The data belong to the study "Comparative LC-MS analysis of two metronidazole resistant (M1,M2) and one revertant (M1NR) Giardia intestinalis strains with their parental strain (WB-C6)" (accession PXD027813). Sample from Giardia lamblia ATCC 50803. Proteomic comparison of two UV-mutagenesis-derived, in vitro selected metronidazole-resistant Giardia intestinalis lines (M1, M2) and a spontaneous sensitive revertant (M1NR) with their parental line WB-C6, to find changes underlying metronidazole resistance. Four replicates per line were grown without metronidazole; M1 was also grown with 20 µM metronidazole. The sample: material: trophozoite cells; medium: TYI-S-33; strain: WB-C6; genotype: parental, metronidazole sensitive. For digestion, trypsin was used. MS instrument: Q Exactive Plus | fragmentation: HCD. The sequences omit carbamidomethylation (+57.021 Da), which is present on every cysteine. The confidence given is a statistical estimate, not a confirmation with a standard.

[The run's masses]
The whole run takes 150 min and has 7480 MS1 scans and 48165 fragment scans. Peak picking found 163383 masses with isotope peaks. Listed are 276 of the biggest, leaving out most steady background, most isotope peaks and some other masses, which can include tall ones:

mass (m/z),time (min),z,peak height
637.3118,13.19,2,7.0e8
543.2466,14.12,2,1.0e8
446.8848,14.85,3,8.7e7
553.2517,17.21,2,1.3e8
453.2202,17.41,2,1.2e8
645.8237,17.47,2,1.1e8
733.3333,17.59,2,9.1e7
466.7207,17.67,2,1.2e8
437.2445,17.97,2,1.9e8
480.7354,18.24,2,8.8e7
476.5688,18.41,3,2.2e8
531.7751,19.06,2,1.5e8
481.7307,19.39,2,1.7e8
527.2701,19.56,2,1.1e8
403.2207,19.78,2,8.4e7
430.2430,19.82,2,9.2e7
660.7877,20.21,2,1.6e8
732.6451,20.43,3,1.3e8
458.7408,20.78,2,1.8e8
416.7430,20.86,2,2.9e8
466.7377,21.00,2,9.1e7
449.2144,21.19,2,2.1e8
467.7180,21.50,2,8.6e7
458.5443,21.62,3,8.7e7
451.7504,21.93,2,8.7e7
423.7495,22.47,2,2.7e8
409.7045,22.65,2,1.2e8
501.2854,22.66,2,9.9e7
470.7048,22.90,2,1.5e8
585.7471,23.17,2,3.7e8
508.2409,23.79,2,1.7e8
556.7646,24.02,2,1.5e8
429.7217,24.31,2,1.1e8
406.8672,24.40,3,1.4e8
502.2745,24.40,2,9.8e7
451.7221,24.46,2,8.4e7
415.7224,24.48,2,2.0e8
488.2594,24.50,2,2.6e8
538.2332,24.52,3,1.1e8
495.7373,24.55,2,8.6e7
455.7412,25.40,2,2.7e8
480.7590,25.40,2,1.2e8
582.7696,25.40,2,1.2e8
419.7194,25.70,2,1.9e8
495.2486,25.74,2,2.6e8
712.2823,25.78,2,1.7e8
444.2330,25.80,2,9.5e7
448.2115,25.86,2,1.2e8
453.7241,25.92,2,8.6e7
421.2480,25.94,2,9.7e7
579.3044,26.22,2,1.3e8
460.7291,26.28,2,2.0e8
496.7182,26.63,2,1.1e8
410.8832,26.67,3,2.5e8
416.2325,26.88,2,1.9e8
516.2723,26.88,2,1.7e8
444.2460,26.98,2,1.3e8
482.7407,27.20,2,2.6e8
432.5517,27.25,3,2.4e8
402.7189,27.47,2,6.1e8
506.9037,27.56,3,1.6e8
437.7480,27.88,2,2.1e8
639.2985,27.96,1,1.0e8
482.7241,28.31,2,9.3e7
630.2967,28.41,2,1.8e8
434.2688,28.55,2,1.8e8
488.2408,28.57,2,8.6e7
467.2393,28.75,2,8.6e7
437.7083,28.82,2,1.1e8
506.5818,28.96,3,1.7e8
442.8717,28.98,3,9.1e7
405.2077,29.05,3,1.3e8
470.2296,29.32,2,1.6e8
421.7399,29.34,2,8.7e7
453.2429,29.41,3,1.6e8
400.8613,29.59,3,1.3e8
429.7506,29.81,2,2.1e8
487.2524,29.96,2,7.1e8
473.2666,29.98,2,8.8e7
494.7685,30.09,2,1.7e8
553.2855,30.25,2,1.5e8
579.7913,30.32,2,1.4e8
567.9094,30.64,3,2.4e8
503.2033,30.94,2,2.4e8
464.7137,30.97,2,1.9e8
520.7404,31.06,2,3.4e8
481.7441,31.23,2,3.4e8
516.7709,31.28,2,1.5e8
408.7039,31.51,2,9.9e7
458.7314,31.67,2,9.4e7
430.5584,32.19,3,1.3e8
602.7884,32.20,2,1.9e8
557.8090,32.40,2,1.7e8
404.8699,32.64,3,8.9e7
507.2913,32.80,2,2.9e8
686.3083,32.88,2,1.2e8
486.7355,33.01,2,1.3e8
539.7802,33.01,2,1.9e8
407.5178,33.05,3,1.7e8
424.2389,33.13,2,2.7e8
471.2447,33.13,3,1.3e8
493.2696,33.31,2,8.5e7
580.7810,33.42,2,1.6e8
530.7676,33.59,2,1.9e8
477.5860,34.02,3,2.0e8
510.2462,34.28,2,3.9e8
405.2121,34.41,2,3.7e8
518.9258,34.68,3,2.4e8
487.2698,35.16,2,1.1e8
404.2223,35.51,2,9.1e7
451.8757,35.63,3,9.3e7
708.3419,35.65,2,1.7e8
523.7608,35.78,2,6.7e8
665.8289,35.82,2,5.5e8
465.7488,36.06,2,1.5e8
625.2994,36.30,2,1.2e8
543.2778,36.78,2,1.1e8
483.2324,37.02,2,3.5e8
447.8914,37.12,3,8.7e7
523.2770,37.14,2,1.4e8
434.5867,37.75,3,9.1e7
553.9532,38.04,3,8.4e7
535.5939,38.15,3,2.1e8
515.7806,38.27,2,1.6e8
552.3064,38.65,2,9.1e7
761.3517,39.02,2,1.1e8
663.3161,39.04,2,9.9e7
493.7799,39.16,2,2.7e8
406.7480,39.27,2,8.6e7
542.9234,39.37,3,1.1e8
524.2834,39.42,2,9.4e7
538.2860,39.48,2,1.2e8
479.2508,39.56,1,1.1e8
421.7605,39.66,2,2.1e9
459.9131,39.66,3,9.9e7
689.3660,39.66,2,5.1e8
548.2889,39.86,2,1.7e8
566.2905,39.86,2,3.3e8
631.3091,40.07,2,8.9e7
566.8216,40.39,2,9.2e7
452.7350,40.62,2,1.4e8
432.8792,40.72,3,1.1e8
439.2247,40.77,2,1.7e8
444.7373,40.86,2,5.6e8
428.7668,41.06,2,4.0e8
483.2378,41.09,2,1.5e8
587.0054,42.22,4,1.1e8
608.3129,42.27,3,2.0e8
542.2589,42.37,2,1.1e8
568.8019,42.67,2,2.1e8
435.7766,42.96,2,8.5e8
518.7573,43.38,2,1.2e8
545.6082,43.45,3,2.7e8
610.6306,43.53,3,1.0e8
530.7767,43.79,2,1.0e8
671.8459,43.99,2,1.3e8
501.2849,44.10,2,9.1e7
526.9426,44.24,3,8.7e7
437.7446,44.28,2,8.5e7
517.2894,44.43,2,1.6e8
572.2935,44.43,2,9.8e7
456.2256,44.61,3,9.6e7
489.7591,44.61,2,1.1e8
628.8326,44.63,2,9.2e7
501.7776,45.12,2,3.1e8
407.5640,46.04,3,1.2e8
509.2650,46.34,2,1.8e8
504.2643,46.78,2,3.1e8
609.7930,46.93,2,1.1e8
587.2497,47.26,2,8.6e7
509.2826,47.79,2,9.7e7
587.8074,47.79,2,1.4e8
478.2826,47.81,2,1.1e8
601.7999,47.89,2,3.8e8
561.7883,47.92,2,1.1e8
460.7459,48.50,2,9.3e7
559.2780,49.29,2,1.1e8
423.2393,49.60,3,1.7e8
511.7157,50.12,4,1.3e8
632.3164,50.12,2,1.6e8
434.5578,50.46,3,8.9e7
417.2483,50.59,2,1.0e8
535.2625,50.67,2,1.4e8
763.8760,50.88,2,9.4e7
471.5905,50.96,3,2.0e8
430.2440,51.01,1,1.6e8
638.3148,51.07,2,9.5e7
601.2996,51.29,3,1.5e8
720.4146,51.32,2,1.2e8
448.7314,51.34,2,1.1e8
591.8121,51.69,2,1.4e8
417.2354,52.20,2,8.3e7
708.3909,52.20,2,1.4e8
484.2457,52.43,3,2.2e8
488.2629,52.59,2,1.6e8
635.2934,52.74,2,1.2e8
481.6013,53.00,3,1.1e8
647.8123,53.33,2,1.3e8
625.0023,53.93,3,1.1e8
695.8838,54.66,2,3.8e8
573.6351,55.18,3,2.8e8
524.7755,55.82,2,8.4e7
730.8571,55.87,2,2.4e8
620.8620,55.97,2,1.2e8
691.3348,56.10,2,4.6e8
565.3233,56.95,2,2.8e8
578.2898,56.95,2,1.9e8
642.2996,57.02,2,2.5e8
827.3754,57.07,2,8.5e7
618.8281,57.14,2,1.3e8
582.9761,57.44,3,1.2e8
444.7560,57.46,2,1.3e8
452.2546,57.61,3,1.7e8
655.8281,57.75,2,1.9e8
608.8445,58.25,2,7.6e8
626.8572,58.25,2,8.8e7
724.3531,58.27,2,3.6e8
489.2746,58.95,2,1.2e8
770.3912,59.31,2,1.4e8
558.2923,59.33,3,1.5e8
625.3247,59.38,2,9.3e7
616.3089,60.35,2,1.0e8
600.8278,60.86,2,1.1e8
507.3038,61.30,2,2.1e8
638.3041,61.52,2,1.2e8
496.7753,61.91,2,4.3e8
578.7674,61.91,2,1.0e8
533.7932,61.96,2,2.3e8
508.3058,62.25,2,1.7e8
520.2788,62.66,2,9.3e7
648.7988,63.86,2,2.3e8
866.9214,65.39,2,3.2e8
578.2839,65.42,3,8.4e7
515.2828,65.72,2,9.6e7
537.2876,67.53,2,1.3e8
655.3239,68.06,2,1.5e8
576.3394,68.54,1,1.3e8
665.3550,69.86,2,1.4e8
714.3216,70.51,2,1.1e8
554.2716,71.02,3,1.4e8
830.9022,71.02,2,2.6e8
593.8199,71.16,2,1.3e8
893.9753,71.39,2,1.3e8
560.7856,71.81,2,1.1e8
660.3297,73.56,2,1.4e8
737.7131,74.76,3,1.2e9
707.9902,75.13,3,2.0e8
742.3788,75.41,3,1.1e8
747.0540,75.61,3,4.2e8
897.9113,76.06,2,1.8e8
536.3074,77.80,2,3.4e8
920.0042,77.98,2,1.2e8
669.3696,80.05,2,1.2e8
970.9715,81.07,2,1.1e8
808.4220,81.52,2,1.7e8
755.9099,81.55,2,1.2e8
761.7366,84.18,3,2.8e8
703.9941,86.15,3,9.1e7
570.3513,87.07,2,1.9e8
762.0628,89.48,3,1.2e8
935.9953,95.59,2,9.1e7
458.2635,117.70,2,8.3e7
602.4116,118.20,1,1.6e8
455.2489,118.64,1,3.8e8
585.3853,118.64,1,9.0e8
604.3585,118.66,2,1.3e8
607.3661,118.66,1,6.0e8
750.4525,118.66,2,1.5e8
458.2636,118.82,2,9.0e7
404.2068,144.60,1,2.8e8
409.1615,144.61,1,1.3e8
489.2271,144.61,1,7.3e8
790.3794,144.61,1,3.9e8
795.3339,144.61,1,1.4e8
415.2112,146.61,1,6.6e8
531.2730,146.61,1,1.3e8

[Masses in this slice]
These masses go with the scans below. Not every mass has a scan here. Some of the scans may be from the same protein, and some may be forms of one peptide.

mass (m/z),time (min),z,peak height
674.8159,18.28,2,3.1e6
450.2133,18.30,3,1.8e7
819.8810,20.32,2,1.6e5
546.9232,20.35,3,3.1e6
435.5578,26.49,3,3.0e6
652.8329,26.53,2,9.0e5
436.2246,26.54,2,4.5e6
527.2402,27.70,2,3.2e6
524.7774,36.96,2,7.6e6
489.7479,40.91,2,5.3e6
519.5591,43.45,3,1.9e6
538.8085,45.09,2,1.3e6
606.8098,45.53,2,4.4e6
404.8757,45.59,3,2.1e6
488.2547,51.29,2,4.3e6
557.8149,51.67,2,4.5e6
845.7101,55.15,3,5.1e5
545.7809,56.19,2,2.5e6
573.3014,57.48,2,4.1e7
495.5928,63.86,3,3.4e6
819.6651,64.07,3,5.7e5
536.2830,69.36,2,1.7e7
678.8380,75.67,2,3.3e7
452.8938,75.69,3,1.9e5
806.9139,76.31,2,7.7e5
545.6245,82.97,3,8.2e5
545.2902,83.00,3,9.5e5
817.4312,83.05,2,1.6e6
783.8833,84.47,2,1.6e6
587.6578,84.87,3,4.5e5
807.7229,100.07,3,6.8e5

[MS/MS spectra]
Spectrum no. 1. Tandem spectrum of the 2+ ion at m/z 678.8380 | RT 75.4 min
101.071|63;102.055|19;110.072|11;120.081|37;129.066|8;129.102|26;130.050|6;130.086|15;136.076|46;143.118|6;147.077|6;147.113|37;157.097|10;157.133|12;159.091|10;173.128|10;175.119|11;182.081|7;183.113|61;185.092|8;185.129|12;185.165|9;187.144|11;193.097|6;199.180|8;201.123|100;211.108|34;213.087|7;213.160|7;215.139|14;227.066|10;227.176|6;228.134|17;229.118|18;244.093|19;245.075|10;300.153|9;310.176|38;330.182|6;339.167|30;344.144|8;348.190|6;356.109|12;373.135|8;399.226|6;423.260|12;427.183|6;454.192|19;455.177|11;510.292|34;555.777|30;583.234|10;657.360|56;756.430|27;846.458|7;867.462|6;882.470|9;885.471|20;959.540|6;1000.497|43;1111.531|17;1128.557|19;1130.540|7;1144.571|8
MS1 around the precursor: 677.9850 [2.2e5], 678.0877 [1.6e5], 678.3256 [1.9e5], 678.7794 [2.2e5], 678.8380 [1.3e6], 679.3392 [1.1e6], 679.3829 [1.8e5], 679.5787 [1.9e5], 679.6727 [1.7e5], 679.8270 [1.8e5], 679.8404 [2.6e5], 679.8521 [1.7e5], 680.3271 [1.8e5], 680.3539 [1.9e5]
Annotation: 101.071: imm(Q); 102.055: a1; 120.081: imm(F); 129.102: y1-H2O; 130.086: y1-NH3; 136.076: imm(Y); 147.113: y1; 201.123: a2; 211.108: b2-H2O; 227.066: int DE-H2O; 228.134: int VQ; 229.118: b2; 244.093: int QD; 245.075: int DE; 310.176: y2; 330.182: int FSL-H2O; 339.167: b3-H2O; 344.144: int DEV; 348.190: int FSL; 373.135: int QDE; 423.260: y3; 454.192: b4-H2O; 455.177: b4-NH3; 510.292: y4; 555.777: y9-H2O^2; 583.234: b5-H2O; 657.360: y5; 756.430: y6; 867.462: y7-H2O; 885.471: y7; 1000.497: y8; 1111.531: y9-NH3; 1128.557: y9
Best candidate: EVQDEVFSLYK
Certainty: near certain

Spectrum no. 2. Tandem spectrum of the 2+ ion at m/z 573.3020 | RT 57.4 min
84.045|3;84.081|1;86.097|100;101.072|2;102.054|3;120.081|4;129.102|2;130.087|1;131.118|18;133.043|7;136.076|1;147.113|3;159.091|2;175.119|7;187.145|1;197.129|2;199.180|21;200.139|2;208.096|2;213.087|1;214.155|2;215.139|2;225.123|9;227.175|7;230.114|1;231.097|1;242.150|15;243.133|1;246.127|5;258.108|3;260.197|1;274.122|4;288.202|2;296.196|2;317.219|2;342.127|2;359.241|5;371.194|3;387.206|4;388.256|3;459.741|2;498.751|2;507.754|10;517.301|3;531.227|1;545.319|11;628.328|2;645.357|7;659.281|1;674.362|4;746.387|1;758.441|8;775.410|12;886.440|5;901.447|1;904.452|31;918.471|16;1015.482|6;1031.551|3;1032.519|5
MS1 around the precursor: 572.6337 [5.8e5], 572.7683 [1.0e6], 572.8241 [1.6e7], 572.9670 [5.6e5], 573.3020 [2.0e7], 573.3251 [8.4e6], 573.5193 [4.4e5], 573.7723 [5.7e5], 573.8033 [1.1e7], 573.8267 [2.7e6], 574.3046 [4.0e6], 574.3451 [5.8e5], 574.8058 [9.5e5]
Annotation: 84.045: imm(E-H2O); 86.097: imm(L/I); 101.072: imm(Q); 102.054: imm(E); 159.091: imm(W); 175.119: y1; 213.087: int ET-H2O; 214.155: a2; 225.123: b2-NH3; 230.114: int QE-CO; 231.097: int ET; 242.150: b2; 258.108: int QE; 288.202: y2; 359.241: y3; 371.194: b3; 507.754: y8-H2O^2; 545.319: y4; 674.362: y5; 775.410: y6; 886.440: y7-H2O; 904.452: y7; 1015.482: y8-NH3; 1032.519: y8
Best candidate: IQETEWALR
Certainty: very likely
Runners-up: LQETEWALR (long shot)
Mass alone cannot separate the I and L versions.
Likely also present: ILCIQEAGIK, 2+, precursor 572.82. Ions: 147.113: y1; 227.175: b2; 260.197: y2; 317.219: y3; 387.206: b3; 388.256: y4; 517.301: y5; 645.357: y6; 758.441: y7; 918.471: y8; 1031.551: y9

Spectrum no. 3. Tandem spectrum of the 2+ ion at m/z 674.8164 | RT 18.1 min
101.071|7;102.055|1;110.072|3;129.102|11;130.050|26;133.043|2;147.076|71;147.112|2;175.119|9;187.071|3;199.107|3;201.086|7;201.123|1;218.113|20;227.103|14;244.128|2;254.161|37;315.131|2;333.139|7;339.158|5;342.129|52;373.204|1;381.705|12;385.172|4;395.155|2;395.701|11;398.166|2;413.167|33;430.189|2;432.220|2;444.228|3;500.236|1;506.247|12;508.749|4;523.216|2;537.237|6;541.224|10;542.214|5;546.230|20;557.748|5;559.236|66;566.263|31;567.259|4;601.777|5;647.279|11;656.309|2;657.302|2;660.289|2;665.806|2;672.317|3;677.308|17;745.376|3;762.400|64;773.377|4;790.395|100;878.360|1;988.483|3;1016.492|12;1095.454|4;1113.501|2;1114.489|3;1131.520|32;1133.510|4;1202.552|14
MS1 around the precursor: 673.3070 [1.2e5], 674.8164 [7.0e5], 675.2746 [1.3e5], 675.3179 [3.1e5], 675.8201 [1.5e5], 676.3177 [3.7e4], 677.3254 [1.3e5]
Annotation: 101.071: imm(Q); 102.055: imm(E); 110.072: imm(H); 130.050: y1-NH3; 147.076: y1; 187.071: int DA; 199.107: int PE-CO; 201.086: y2-NH3; 218.113: y2; 227.103: int PE; 254.161: b2; 315.131: y3-H2O; 333.139: y3; 339.158: b6^2; 342.129: int PED; 373.204: b3-H2O; 395.701: b7^2; 413.167: int PEDA; 444.228: b8^2; 500.236: b9-NH3^2; 506.247: b4; 508.749: b9^2; 541.224: y5-H2O; 542.214: y5-NH3; 557.748: b10-NH3^2; 559.236: y5; 566.263: b10^2; 601.777: b11^2; 660.289: b6-NH3; 665.806: prec-H2O^2; 672.317: y6; 677.308: b6; 762.400: a7; 773.377: b7-NH3; 790.395: b7; 1016.492: b9; 1113.501: b10-H2O; 1114.489: b10-NH3; 1131.520: b10; 1202.552: b11
Best candidate: RPHDGNIPEDAQ
Certainty: near certain

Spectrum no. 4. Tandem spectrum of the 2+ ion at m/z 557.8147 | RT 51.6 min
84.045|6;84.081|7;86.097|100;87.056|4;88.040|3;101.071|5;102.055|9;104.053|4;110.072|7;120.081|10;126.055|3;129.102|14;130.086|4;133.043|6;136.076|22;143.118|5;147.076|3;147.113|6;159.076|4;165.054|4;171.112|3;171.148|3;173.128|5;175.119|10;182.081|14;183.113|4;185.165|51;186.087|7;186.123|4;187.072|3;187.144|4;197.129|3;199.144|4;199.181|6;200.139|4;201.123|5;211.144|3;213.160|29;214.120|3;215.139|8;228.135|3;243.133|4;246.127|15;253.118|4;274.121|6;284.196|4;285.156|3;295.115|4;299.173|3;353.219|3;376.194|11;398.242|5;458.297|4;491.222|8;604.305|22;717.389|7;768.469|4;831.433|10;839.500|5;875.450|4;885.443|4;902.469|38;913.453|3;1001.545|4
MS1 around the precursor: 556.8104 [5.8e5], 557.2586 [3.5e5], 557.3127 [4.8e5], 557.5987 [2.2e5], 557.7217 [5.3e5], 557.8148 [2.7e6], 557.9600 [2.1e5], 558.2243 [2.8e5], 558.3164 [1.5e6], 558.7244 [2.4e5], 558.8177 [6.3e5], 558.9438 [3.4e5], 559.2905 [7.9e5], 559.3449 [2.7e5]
Annotation: 86.097: imm(L/I); 87.056: imm(N); 88.040: imm(D); 143.118: int VA-CO; 171.112: int VA; 175.119: y1; 185.165: a2; 186.087: int AN; 200.139: int NI-CO; 213.160: b2; 228.135: int NI; 284.196: b3; 285.156: int VAN; 299.173: int ANI; 376.194: y3; 398.242: b4; 491.222: y4; 604.305: y5; 717.389: y6; 831.433: y7; 885.443: y8-NH3; 902.469: y8; 1001.545: y9
Best candidate: IVANILDNSR
Certainty: near certain

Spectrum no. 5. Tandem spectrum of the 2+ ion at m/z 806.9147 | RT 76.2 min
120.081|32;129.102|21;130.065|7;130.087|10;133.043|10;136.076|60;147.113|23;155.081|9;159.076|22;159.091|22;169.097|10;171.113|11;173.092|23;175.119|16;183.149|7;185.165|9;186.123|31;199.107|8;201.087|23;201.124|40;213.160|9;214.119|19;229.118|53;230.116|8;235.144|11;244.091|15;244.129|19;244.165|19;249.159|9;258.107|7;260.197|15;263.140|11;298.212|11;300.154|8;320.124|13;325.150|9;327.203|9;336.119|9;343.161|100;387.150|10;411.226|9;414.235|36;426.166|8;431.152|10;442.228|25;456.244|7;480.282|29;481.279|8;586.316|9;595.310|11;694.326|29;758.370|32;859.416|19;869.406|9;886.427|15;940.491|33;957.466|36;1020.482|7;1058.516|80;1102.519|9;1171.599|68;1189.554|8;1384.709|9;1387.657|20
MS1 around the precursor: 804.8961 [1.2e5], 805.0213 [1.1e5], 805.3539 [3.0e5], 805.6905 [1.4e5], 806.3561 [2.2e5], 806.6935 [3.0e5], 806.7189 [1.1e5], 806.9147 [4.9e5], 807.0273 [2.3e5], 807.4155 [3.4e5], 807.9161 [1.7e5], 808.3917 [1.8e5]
Annotation: 129.102: y1-H2O; 130.087: y1-NH3; 136.076: imm(Y); 147.113: y1; 155.081: int TA-H2O; 173.092: int TA; 185.165: int VL-CO; 186.123: int NV-CO; 201.124: a2; 213.160: int VL; 214.119: int NV; 229.118: b2; 244.091: int EN; 260.197: y2; 325.150: b3-H2O; 327.203: int NVL; 336.119: int YDG; 343.161: b3; 414.235: a4; 442.228: b4; 456.244: int ENVL; 480.282: y4; 595.310: y5; 758.370: y6; 869.406: y7-NH3; 886.427: y7; 957.466: y8; 1058.516: y9; 1171.599: y10; 1384.709: y12
Best candidate: VENVLTAQYDGYLK
Certainty: near certain

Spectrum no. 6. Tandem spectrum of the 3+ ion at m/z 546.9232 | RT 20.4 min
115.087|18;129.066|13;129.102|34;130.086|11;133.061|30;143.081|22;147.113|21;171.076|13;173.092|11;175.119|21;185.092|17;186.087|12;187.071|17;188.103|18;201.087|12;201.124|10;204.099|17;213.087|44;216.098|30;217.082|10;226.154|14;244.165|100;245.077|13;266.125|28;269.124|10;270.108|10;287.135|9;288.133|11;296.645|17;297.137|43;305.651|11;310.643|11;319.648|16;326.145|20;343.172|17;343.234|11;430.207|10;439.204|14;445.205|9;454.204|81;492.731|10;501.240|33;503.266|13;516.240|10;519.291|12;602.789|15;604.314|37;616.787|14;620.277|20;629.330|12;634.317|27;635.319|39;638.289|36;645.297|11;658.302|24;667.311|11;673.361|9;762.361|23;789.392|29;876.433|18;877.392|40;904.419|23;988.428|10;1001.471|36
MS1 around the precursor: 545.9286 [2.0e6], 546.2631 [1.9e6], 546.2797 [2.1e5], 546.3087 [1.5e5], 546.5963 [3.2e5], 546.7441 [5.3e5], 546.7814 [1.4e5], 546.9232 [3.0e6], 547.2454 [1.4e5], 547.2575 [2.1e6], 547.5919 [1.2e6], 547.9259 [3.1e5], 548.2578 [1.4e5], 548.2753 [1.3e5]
Annotation: 129.102: y1-H2O; 130.086: y1-NH3; 147.113: y1; 171.076: b2-H2O; 226.154: y2-H2O; 244.165: y2; 269.124: int GQT-H2O; 270.108: int PDG; 287.135: int GQT; 310.643: b6-H2O^2; 319.648: b6^2; 326.145: b3; 343.234: y3; 454.204: b4; 492.731: y9-NH3^2; 501.240: y9^2; 503.266: y4; 604.314: y5; 620.277: b6-H2O; 638.289: b6; 789.392: y7; 904.419: y8; 1001.471: y9
Best candidate: STHQPSPDGQTCVPK
Certainty: near certain

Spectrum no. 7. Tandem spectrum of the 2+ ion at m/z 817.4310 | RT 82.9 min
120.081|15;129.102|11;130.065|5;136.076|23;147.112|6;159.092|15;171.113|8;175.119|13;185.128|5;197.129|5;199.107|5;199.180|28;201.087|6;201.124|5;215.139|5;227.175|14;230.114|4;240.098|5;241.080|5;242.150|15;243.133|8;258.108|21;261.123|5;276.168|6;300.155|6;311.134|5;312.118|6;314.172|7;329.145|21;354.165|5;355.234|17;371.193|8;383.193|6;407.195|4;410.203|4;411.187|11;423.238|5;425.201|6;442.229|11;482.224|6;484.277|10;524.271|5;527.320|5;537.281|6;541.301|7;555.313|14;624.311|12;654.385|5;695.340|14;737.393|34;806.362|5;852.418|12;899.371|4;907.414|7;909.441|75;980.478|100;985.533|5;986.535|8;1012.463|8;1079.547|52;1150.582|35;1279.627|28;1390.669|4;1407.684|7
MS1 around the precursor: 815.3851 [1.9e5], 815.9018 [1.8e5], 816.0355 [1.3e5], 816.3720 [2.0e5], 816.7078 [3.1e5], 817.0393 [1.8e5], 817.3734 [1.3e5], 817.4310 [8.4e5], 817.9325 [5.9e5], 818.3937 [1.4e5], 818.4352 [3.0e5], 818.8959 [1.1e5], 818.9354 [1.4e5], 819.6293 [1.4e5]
Annotation: 120.081: imm(F); 171.113: int AV; 175.119: y1; 199.180: a2; 201.087: int EA; 201.124: int LS; 227.175: b2; 230.114: int QE-CO; 240.098: int QE-H2O; 242.150: int LQ; 258.108: int QE; 276.168: y2; 300.155: int EAV; 311.134: int QEA-H2O; 329.145: int QEA; 355.234: b3; 371.193: int LQE; 423.238: y3; 442.229: int LQEA; 484.277: b4; 527.320: a5; 537.281: y4; 555.313: b5; 624.311: y5; 654.385: b6; 695.340: y13-H2O^2; 737.393: y6; 852.418: y7; 909.441: y8; 980.478: y9; 1079.547: y10; 1150.582: y11; 1279.627: y12; 1390.669: y13-NH3; 1407.684: y13
Best candidate: LLQEAVAGDLSNFTR
Certainty: near certain

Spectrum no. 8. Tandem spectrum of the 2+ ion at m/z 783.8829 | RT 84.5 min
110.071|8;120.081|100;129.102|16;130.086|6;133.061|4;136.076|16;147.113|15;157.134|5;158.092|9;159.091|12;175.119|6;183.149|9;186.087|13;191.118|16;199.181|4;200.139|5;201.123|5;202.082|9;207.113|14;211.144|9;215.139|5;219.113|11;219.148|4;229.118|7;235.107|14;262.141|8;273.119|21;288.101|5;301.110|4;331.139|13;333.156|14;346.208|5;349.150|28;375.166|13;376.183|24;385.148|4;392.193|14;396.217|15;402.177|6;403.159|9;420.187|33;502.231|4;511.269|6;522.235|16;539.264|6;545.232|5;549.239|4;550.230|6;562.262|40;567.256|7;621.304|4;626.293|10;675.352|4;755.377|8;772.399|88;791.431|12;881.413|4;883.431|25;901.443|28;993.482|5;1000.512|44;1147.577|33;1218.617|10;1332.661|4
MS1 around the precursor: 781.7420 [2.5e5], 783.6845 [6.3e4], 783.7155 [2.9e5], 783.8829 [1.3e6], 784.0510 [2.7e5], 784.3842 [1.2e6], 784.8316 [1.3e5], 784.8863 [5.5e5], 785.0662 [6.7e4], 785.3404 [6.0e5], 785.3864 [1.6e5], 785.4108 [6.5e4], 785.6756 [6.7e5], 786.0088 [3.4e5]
Annotation: 120.081: imm(F); 129.102: y1-H2O; 130.086: y1-NH3; 147.113: y1; 158.092: int NA-CO; 159.091: imm(W); 183.149: int PI-CO; 186.087: int NA; 191.118: int AF-CO; 201.123: int VE-CO; 202.082: int SN; 207.113: a2; 211.144: int PI; 219.113: int AF; 229.118: int VE; 235.107: b2; 262.141: y2; 273.119: int SNA; 331.139: b3-H2O; 333.156: int NAF; 349.150: b3; 376.183: y3; 392.193: a4; 402.177: b4-H2O; 403.159: b4-NH3; 420.187: b4; 511.269: int PIWN; 539.264: a5; 545.232: y4-NH3; 550.230: b5-NH3; 562.262: y4; 567.256: b5; 626.293: int PIWND; 675.352: y5; 755.377: y6-NH3; 772.399: y6; 883.431: y7-H2O; 901.443: y7; 1000.512: y8; 1147.577: y9; 1218.617: y10; 1332.661: y11
Best candidate: FSNAFVEPIWNDK
Certainty: near certain

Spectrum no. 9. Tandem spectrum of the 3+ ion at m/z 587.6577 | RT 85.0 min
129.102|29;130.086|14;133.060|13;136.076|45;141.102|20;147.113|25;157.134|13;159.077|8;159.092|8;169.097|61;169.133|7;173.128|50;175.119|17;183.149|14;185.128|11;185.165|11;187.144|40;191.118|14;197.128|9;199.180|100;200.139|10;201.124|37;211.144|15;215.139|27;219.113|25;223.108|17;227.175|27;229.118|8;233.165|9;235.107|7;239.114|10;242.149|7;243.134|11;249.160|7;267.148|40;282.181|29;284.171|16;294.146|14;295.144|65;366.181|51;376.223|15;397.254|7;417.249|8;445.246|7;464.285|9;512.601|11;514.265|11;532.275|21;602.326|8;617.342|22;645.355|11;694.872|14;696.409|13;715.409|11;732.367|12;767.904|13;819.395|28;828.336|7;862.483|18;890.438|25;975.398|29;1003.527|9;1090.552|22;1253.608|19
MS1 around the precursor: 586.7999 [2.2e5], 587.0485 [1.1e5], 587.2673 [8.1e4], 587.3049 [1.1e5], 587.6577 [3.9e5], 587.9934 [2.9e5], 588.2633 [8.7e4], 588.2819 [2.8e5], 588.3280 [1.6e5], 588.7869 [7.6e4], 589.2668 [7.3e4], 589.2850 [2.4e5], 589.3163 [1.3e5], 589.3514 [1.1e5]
Annotation: 129.102: y1-H2O; 130.086: y1-NH3; 136.076: imm(Y); 147.113: y1; 199.180: a2; 227.175: b2; 267.148: y2-NH3; 282.181: int IPA; 284.171: y2; 397.254: y3; 445.246: int PAIY; 532.275: int PAIYS; 617.342: y5; 732.367: y6; 767.904: y14^2; 819.395: y7; 890.438: y8; 1003.527: y9; 1090.552: y10; 1253.608: y11
Best candidate: LIPAIYSLASDGYLHK
Certainty: near certain

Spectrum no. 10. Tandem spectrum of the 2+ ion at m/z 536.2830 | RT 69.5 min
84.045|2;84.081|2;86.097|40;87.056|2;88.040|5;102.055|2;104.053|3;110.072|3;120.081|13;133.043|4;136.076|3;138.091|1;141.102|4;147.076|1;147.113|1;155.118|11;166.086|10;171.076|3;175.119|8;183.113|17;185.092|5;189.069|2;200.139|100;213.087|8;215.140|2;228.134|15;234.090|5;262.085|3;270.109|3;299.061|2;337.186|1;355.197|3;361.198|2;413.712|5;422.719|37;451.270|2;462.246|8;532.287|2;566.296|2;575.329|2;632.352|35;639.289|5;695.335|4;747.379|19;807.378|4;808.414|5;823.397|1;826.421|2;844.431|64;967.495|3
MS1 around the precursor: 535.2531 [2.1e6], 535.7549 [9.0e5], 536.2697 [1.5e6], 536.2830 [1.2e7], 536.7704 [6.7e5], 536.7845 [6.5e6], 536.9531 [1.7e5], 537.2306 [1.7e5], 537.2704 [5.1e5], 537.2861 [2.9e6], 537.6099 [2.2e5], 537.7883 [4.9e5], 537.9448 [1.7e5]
Annotation: 86.097: imm(L/I); 87.056: a1; 88.040: imm(D); 175.119: y1; 185.092: int PD-CO; 200.139: a2; 213.087: int PD; 215.140: int LT; 228.134: b2; 270.109: int PDG; 361.198: y2; 413.712: y7-H2O^2; 422.719: y7^2; 462.246: y3; 575.329: y4; 632.352: y5; 747.379: y6; 826.421: y7-H2O; 844.431: y7
Best candidate: NLPDGLTWR
Certainty: near certain

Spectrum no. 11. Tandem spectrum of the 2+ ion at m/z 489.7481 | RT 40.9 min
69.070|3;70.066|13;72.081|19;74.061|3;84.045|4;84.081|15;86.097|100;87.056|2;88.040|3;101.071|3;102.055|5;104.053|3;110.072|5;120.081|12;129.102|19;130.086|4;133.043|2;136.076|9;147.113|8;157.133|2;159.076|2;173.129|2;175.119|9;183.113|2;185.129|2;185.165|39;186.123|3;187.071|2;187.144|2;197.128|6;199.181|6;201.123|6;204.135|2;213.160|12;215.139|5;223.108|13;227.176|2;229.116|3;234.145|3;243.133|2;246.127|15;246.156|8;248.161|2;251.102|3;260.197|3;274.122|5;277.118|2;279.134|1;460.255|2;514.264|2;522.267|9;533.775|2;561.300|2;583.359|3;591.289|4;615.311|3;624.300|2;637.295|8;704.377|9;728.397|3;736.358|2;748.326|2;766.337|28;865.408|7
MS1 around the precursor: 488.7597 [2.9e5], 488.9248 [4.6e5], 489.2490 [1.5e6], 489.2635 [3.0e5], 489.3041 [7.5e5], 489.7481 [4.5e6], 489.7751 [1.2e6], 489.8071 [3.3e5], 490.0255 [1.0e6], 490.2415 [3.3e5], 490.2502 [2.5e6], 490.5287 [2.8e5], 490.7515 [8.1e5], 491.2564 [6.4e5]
Annotation: 72.081: imm(V); 84.045: imm(E-H2O); 86.097: imm(L/I); 88.040: imm(D); 102.055: imm(E); 120.081: imm(F); 175.119: y1; 185.165: a2; 201.123: int VE-CO; 213.160: b2; 229.116: int VE; 246.156: y2; 277.118: int FE; 522.267: y4; 637.295: y5; 748.326: y6-H2O; 766.337: y6; 865.408: y7
Best candidate: IVEDFEAR
Certainty: near certain

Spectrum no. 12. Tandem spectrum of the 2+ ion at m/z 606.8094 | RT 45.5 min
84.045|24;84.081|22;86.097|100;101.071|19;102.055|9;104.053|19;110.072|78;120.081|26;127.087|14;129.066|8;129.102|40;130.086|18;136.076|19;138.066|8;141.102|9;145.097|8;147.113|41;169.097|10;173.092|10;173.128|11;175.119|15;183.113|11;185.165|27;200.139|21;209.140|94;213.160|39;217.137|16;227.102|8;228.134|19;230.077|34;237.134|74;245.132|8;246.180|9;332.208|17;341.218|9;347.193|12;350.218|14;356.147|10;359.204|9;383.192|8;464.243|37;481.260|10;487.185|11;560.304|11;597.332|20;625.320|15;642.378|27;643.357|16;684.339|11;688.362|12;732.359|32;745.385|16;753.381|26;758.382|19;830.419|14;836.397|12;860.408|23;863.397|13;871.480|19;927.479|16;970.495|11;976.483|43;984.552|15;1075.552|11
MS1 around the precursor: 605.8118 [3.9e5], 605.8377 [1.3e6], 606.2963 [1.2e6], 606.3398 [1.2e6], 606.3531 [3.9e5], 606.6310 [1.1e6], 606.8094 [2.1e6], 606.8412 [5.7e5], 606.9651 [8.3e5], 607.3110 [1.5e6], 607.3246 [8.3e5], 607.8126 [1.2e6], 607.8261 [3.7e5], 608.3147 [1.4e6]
Annotation: 84.045: imm(E-H2O); 84.081: imm(K-NH3); 86.097: imm(L/I); 102.055: imm(E); 104.053: imm(M); 110.072: imm(H); 129.102: y1-H2O; 130.086: y1-NH3; 147.113: y1; 185.165: int VI-CO; 209.140: a2; 213.160: int VI; 217.137: int IM-CO; 227.102: int PE; 237.134: b2; 245.132: int IM; 246.180: y2; 332.208: b3-H2O; 350.218: b3; 356.147: int PEE; 481.260: b4; 487.185: int MPEE; 560.304: b5-H2O; 732.359: y6; 836.397: b7; 863.397: y7; 976.483: y8; 1075.552: y9
Best candidate: HVIMPEEMVK
Certainty: near certain

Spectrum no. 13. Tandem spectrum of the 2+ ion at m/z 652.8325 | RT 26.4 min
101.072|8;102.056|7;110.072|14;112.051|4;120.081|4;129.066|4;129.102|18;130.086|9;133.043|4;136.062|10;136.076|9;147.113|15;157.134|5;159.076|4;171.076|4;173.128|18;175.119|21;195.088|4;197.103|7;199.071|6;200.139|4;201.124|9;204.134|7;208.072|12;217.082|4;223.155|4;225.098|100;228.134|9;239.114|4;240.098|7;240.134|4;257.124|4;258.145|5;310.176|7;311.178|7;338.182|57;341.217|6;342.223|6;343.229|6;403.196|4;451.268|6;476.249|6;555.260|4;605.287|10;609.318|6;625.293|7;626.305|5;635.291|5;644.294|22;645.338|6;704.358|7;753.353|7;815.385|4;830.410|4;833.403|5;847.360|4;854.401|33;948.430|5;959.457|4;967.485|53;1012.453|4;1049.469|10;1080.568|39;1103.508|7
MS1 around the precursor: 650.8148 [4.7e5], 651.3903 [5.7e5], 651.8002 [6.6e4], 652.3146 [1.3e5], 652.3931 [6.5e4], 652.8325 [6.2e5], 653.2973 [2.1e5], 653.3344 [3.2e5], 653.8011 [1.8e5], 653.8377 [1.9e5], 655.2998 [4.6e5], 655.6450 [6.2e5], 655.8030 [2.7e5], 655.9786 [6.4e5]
Annotation: 101.072: imm(Q); 102.056: imm(E); 110.072: imm(H); 136.076: imm(Y); 159.076: int SA; 175.119: y1; 197.103: a2; 225.098: b2; 338.182: b3; 451.268: b4; 609.318: y10^2; 625.293: y5; 753.353: y6; 854.401: y7; 967.485: y8; 1080.568: y9
Best candidate: SHIITQSAYER
Certainty: near certain
Likely also present: QQTDEVESVDR, 2+, precursor 653.30. Ions: 257.124: b2; 476.249: y4; 605.287: y5; 704.358: y6; 833.403: y7; 948.430: y8; 1049.469: y9

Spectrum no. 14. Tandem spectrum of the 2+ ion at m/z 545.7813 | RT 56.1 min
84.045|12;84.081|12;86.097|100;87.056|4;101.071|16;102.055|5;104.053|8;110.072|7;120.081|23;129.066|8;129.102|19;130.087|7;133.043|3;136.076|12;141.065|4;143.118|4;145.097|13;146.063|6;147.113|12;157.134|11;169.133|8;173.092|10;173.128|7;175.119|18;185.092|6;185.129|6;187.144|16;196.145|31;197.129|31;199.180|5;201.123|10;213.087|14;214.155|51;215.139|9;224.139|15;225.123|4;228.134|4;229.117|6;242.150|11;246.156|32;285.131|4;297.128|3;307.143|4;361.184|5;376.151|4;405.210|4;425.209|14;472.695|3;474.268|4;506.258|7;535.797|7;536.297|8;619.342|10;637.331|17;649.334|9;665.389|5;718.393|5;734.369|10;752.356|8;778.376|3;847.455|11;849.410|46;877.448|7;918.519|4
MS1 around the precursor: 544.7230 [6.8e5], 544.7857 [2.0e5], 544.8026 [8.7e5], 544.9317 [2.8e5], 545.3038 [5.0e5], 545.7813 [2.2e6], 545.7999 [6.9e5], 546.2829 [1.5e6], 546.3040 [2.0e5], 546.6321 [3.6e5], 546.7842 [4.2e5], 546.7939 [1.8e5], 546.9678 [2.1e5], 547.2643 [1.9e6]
Annotation: 84.045: imm(Q-NH3); 86.097: imm(L/I); 101.071: a1; 136.076: imm(Y); 175.119: y1; 185.092: int PD-CO; 201.123: int ID-CO; 213.087: int PD; 214.155: a2; 224.139: b2-H2O; 225.123: b2-NH3; 229.117: int ID; 242.150: b2; 246.156: y2; 361.184: y3; 376.151: int PDY; 425.209: y7^2; 474.268: y4; 637.331: y5; 752.356: y6; 849.410: y7
Best candidate: QLPDYIDAR
Certainty: very likely
Runners-up: QIPDYIDAR (long shot)
Mass alone cannot separate the I and L versions.

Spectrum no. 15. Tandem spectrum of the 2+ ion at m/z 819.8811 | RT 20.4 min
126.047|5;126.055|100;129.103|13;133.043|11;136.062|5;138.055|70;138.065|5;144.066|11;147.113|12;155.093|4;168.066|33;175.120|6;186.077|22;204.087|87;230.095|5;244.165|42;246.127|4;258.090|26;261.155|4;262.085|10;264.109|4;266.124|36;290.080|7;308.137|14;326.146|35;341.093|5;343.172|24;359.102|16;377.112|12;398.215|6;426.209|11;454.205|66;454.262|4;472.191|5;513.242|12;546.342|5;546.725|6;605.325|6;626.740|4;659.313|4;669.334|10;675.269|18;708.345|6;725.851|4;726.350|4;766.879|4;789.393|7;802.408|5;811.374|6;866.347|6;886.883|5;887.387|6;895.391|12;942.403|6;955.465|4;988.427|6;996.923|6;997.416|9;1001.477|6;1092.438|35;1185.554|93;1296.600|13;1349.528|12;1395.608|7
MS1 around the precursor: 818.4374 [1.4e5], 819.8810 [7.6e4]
Same neutral mass as scan 6, at another charge and at about the same time. Recurring here: scan 6's b3, b4, y1, y2, y7 and y9.
Annotation: 129.103: y1-H2O; 133.043: imm(C(cam)); 147.113: y1; 244.165: y2; 308.137: b3-H2O; 326.146: b3; 426.209: a4; 454.205: b4; 725.851: y13^2; 726.350: y13^2 13C; 789.393: y7; 811.374: prec-NH3^2; 887.387: y8-NH3; 1001.477: y9; 1185.554: y11; 1296.600: y12-NH3; 1395.608: b13
Best candidate: STHQPSPDGQTCVPK
Certainty: near certain

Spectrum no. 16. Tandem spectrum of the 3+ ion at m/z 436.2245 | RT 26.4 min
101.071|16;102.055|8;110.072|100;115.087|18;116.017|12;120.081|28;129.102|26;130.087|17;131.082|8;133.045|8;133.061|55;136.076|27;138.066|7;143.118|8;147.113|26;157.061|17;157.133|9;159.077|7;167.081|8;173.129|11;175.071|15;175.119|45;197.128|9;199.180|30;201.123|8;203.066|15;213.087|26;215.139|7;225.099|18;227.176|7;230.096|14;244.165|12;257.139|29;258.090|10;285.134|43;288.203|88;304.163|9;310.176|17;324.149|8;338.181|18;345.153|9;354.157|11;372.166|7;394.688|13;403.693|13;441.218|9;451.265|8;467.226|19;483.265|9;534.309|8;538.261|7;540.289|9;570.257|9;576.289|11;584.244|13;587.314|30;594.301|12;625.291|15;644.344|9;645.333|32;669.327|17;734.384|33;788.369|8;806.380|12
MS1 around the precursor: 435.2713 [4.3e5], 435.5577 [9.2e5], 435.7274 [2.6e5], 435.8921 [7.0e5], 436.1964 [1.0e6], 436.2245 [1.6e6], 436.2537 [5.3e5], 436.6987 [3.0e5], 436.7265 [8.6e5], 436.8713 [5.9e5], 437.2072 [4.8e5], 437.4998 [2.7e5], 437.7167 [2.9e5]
Annotation: 101.071: imm(Q); 102.055: imm(E); 110.072: imm(H); 136.076: imm(Y); 175.119: y1; 225.099: b2; 304.163: y2; 338.181: b3; 451.265: b4; 467.226: y3; 534.309: b5-H2O; 538.261: y4; 625.291: y5
Best candidate: SHIITQSAYER via the M+2 peak
Certainty: very likely

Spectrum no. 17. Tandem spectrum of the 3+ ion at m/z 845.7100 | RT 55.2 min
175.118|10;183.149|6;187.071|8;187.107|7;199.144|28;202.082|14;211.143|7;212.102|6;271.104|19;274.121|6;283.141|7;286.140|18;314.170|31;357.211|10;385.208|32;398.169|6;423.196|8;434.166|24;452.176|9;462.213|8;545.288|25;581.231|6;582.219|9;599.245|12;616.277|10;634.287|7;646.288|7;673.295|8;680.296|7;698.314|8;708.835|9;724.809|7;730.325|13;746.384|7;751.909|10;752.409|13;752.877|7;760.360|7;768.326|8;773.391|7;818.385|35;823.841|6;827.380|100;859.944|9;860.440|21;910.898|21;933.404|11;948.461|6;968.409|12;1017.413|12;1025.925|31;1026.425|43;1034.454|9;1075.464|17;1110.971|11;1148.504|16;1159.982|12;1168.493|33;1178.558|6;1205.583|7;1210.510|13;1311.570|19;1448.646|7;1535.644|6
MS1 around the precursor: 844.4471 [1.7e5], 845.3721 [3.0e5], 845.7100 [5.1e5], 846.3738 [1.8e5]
Annotation: 175.118: y1; 183.149: int PI-CO; 187.071: int DA; 199.144: b2; 211.143: int PI; 274.121: int IC; 286.140: int VDA; 314.170: b3; 357.211: a4; 385.208: b4; 545.288: y4; 724.809: y12^2; 768.326: y13^2; 818.385: y7; 823.841: y14-H2O^2; 910.898: y16^2; 933.404: y8; 968.409: y17^2; 1017.413: y9-NH3; 1025.925: y18^2; 1026.425: y18^2 13C; 1034.454: y9; 1075.464: y19^2; 1110.971: y20^2; 1148.504: y10; 1159.982: y21-NH3^2; 1168.493: y21^2; 1311.570: y11; 1448.646: y12; 1535.644: y13
Best candidate: VVDAVDN(+0.98)GVESHYNTDGSEPICR via the M+1 peak
Certainty: very likely

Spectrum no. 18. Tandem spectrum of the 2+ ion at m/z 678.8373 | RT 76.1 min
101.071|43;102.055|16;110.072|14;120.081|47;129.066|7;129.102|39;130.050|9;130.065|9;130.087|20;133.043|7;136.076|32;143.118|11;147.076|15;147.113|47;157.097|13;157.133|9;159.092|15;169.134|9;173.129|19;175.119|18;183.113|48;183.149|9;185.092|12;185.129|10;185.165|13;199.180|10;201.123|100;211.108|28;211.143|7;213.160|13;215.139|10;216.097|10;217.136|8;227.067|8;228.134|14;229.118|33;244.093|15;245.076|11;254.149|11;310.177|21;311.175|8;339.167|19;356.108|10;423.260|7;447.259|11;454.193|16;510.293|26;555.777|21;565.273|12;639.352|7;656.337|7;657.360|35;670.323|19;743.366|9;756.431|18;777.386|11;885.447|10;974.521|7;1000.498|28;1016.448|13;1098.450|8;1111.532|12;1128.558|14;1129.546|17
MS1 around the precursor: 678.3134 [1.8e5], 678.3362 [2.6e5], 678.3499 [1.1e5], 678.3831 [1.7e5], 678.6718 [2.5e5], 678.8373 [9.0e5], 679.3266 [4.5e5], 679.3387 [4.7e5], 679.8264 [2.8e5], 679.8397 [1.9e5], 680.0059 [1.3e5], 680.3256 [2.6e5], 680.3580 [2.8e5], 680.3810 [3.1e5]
The same precursor as scan 1. Shared peaks include scan 1's y1, y2, y3, y4, y5, y6, y8 and y9.
Annotation: 101.071: imm(Q); 102.055: a1; 120.081: imm(F); 129.102: y1-H2O; 130.087: y1-NH3; 136.076: imm(Y); 147.113: y1; 201.123: a2; 211.108: b2-H2O; 216.097: int QD-CO; 227.067: int DE-H2O; 228.134: int VQ; 229.118: b2; 244.093: int QD; 245.076: int DE; 310.177: y2; 339.167: b3-H2O; 423.260: y3; 447.259: int VFSL; 454.193: b4-H2O; 510.293: y4; 555.777: y9-H2O^2; 639.352: y5-H2O; 657.360: y5; 670.323: prec-NH3^2; 756.431: y6; 1000.498: y8; 1111.532: y9-NH3; 1128.558: y9
Best candidate: EVQDEVFSLYK
Certainty: near certain

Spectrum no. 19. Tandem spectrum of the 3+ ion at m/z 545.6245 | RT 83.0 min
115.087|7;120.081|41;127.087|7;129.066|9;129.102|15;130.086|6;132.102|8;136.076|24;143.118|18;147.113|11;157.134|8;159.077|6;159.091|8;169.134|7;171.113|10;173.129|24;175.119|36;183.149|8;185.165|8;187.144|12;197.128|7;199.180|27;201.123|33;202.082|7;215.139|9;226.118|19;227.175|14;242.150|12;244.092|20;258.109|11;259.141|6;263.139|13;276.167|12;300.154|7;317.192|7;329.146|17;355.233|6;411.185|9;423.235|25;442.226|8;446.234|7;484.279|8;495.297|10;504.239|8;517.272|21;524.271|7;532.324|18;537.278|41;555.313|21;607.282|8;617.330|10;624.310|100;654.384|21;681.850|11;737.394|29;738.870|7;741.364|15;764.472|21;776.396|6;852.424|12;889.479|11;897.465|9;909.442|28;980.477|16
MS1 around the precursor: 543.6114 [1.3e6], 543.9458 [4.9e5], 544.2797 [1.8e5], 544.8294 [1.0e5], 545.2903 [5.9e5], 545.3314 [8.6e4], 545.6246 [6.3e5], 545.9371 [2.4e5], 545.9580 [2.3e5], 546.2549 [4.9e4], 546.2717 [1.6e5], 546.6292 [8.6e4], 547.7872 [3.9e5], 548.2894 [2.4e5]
Annotation: 120.081: imm(F); 129.066: int AG; 143.118: int AV-CO; 171.113: int AV; 173.129: int LS-CO; 175.119: y1; 199.180: a2; 201.123: int LS; 202.082: int SN; 227.175: b2; 242.150: int LQ; 244.092: int AGD; 258.109: int QE; 259.141: y2-NH3; 276.167: y2; 300.154: int EAV; 329.146: int QEA; 355.233: b3; 423.235: y3; 484.279: b4; 537.278: y4; 555.313: b5; 607.282: y5-NH3; 624.310: y5; 654.384: b6; 737.394: y6; 852.424: y7; 897.465: b9; 909.442: y8; 980.477: y9
Best candidate: LLQEAVAGDLSNFTR via the M+1 peak
Certainty: near certain

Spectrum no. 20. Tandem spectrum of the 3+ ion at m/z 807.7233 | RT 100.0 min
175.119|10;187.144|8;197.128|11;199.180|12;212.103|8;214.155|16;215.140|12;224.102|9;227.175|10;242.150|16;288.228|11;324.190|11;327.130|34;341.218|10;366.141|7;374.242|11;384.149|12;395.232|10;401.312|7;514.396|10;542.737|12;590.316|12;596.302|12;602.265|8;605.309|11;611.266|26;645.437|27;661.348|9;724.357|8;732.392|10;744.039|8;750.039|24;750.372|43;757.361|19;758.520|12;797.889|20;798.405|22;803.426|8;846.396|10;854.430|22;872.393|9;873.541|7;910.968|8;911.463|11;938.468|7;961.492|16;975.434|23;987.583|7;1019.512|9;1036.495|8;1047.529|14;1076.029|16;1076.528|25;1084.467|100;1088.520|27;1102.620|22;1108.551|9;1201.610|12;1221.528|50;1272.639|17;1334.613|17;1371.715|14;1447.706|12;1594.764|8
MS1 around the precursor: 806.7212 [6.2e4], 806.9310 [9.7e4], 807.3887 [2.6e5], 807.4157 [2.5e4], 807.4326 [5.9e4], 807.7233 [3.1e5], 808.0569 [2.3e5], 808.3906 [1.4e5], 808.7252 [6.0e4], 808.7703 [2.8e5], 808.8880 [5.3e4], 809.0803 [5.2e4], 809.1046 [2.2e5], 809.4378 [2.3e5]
Annotation: 175.119: y1; 187.144: int TI-CO; 197.128: int TI-H2O; 199.180: int IL-CO; 212.103: int GPG; 215.140: int TI; 227.175: int IL; 327.130: b4; 366.141: b5-H2O; 374.242: int ILF; 384.149: b5; 542.737: y9^2; 602.265: y10-H2O^2; 611.266: y10^2; 724.357: y12^2; 750.039: y20^3; 750.372: y20^3 13C; 757.361: y6; 797.889: y13^2; 854.430: y14^2; 872.393: y7; 910.968: y15^2; 911.463: y15^2 13C; 961.492: y16^2; 1047.529: y18^2; 1076.029: y19^2; 1076.528: y19^2 13C; 1084.467: y9; 1221.528: y10; 1334.613: y11; 1447.706: y12; 1594.764: y13
Best candidate: DGPGGDTILFLIHPDDYQAGYR via the M+1 peak
Certainty: near certain

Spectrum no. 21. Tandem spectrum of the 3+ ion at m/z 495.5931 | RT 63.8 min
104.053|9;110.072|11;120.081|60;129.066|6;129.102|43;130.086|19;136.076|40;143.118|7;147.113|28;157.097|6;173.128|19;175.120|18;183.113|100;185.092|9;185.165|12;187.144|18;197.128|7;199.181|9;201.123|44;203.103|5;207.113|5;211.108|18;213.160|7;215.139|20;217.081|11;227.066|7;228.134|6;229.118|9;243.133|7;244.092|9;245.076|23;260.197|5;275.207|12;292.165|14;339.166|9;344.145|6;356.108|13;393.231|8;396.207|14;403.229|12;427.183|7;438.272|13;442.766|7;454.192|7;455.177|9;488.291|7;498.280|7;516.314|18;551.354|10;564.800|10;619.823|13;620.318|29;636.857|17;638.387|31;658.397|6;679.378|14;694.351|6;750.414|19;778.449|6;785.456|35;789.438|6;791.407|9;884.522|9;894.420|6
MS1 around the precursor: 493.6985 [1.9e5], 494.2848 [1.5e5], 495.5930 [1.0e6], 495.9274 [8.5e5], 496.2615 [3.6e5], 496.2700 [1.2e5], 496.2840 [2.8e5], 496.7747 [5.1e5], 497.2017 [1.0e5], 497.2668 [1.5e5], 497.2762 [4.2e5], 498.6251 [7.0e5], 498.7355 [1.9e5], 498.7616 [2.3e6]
Relative to scan 1, this peptide measures about 128.10 Da heavier. Recurring here: that scan's b2 and y1. Moved by the same mass: scan 1's y2 to 438.272 (y3 here), y3 to 551.354 (y4 here), y4 to 638.387 (y5 here), y5 to 785.456 (y6 here), y6 to 884.522 (y7 here).
Annotation: 120.081: imm(F); 129.102: y1-H2O; 130.086: y1-NH3; 136.076: imm(Y); 147.113: y1; 201.123: a2; 211.108: b2-H2O; 217.081: int DE-CO; 227.066: int DE-H2O; 228.134: int VQ; 229.118: b2; 244.092: int QD; 245.076: int DE; 275.207: y2; 292.165: int YK; 339.166: b3-H2O; 344.145: int DEV; 393.231: y6^2; 438.272: y3; 442.766: y7^2; 454.192: b4-H2O; 455.177: b4-NH3; 498.280: y8-H2O^2; 551.354: y4; 564.800: y9^2; 619.823: y10-H2O^2; 620.318: y10-NH3^2; 638.387: y5; 785.456: y6; 884.522: y7
Best candidate: EVQDEVFSLYKK
Certainty: near certain

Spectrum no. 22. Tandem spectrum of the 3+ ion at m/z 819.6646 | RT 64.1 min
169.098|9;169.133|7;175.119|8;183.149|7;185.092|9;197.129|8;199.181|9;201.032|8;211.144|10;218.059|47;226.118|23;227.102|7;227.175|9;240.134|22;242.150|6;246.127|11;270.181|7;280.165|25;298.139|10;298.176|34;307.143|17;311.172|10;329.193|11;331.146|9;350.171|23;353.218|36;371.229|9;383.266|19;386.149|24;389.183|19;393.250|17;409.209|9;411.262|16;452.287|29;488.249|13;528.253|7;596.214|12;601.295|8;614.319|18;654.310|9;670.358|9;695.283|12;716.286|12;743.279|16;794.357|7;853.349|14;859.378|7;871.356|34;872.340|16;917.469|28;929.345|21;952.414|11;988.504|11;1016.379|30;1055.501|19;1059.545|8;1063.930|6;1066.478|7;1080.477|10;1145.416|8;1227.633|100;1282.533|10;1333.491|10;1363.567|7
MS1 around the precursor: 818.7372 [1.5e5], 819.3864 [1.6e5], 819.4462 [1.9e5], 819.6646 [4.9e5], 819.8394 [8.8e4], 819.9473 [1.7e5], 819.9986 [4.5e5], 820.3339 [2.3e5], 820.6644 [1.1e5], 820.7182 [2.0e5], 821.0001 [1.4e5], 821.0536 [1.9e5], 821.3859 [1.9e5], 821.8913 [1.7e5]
Annotation: 218.059: b2; 307.143: y2; 331.146: b3; 386.149: int PQC; 409.209: int PPDV; 596.214: y4; 695.283: int PQCPPD; 716.286: b6; 743.279: y5; 871.356: y15^2; 872.340: y6; 929.345: y7; 1016.379: y8; 1063.930: y18^2; 1145.416: y9; 1333.491: y11
Best candidate: GCIPQCPPDVSTESGEFCECK
Certainty: near certain

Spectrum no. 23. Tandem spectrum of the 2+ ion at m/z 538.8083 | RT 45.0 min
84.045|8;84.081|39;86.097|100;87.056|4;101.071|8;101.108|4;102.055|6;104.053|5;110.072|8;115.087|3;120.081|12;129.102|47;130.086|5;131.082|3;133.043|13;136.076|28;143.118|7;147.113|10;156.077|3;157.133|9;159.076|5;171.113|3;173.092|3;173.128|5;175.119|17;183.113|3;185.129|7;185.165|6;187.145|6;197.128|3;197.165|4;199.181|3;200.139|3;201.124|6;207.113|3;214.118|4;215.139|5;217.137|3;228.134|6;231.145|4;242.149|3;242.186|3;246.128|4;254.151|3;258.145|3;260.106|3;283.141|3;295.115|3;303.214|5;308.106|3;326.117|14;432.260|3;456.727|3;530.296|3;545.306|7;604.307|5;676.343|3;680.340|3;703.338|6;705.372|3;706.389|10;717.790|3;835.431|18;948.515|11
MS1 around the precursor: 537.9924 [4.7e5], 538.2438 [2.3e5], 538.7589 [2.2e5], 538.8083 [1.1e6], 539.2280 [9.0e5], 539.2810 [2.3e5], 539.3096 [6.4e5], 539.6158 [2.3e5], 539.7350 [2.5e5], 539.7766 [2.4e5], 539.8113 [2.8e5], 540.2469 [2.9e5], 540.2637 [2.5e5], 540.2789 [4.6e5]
Annotation: 84.045: imm(E-H2O); 84.081: imm(K-NH3); 86.097: imm(L/I); 101.108: a1; 102.055: imm(E); 120.081: imm(F); 175.119: y1; 242.186: b2; 530.296: prec-NH3^2; 706.389: y6; 835.431: y7; 948.515: y8
Best candidate: KLEGVEVFR
Certainty: near certain

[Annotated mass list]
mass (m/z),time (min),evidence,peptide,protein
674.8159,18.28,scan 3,RPHDGNIPEDAQ,Cyclin-dependent kinases regulatory subunit (A8BC79)
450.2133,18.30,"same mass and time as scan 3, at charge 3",RPHDGNIPEDAQ,Cyclin-dependent kinases regulatory subunit (A8BC79)
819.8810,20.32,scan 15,STHQPSPDGQTCVPK,VSP (A0A644F5S0)
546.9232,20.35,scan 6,STHQPSPDGQTCVPK,VSP (A0A644F5S0)
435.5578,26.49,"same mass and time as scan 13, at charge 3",SHIITQSAYER,glucose-6-phosphate dehydrogenase (NADP(+)) (A8BWM5)
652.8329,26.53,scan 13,SHIITQSAYER,glucose-6-phosphate dehydrogenase (NADP(+)) (A8BWM5)
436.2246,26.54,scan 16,SHIITQSAYER via the M+2 peak,glucose-6-phosphate dehydrogenase (NADP(+)) (A8BWM5)
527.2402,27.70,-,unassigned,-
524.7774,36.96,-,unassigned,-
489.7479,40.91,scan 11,IVEDFEAR,MYG1 protein (A8B787)
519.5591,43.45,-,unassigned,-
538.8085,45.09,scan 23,KLEGVEVFR,glucose-6-phosphate dehydrogenase (NADP(+)) (A8BWM5)
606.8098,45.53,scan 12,HVIMPEEMVK,Cyclin-dependent kinases regulatory subunit (A8BC79)
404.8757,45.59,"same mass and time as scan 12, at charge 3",HVIMPEEMVK,Cyclin-dependent kinases regulatory subunit (A8BC79)
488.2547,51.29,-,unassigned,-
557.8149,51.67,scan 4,IVANILDNSR,glucose-6-phosphate dehydrogenase (NADP(+)) (A8BWM5)
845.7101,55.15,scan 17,VVDAVDN(+0.98)GVESHYNTDGSEPICR via the M+1 peak,MYG1 protein (A8B787)
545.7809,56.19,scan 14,QLPDYIDAR,MYG1 protein (A8B787)
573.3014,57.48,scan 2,IQETEWALR,RNA recognition motif family protein (A8BBV4)
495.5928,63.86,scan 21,EVQDEVFSLYKK,RNA recognition motif family protein (A8BBV4)
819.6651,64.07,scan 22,GCIPQCPPDVSTESGEFCECK,VSP (A0A644F5S0)
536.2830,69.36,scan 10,NLPDGLTWR,RNA recognition motif family protein (A8BBV4)
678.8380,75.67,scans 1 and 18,EVQDEVFSLYK,RNA recognition motif family protein (A8BBV4)
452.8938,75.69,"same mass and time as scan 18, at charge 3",EVQDEVFSLYK,RNA recognition motif family protein (A8BBV4)
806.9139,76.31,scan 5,VENVLTAQYDGYLK,glucose-6-phosphate dehydrogenase (NADP(+)) (A8BWM5)
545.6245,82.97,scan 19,LLQEAVAGDLSNFTR via the M+1 peak,glucose-6-phosphate dehydrogenase (NADP(+)) (A8BWM5)
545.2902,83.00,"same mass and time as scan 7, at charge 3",LLQEAVAGDLSNFTR,glucose-6-phosphate dehydrogenase (NADP(+)) (A8BWM5)
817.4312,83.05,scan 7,LLQEAVAGDLSNFTR,glucose-6-phosphate dehydrogenase (NADP(+)) (A8BWM5)
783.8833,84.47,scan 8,FSNAFVEPIWNDK,glucose-6-phosphate dehydrogenase (NADP(+)) (A8BWM5)
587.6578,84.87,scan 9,LIPAIYSLASDGYLHK,glucose-6-phosphate dehydrogenase (NADP(+)) (A8BWM5)
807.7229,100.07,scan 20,DGPGGDTILFLIHPDDYQAGYR via the M+1 peak,MYG1 protein (A8B787)

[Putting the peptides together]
- Scans 1, 2, 10, 18 and 21: 4 peptides of RNA recognition motif family protein (GL50803_007204, A8BBV4). These scans cover residues 51-71 and 79-87 of its 159 residues.
- Scans 3 and 12: 2 peptides of Cyclin-dependent kinases regulatory subunit (GL50803_002661, A8BC79). These scans cover residues 24-33 and 74-85 of its 85 residues.
- Scans 4, 5, 7, 8, 9, 13, 16, 19 and 23: 7 peptides of glucose-6-phosphate dehydrogenase (NADP(+)) (GL50803_008682, A8BWM5). These scans cover residues 22-37, 200-212, 284-297, 421-446, 456-465 and 625-633 of its 742 residues.
- Scans 6, 15 and 22: 2 peptides of VSP (GL50803_0050163, A0A644F5S0). These scans cover residues 57-92 of its 1983 residues.
- Scans 11, 14, 17 and 20: 4 peptides of MYG1 protein (GL50803_0010858, A8B787). These scans cover residues 53-61, 153-175, 268-289 and 352-359 of its 361 residues.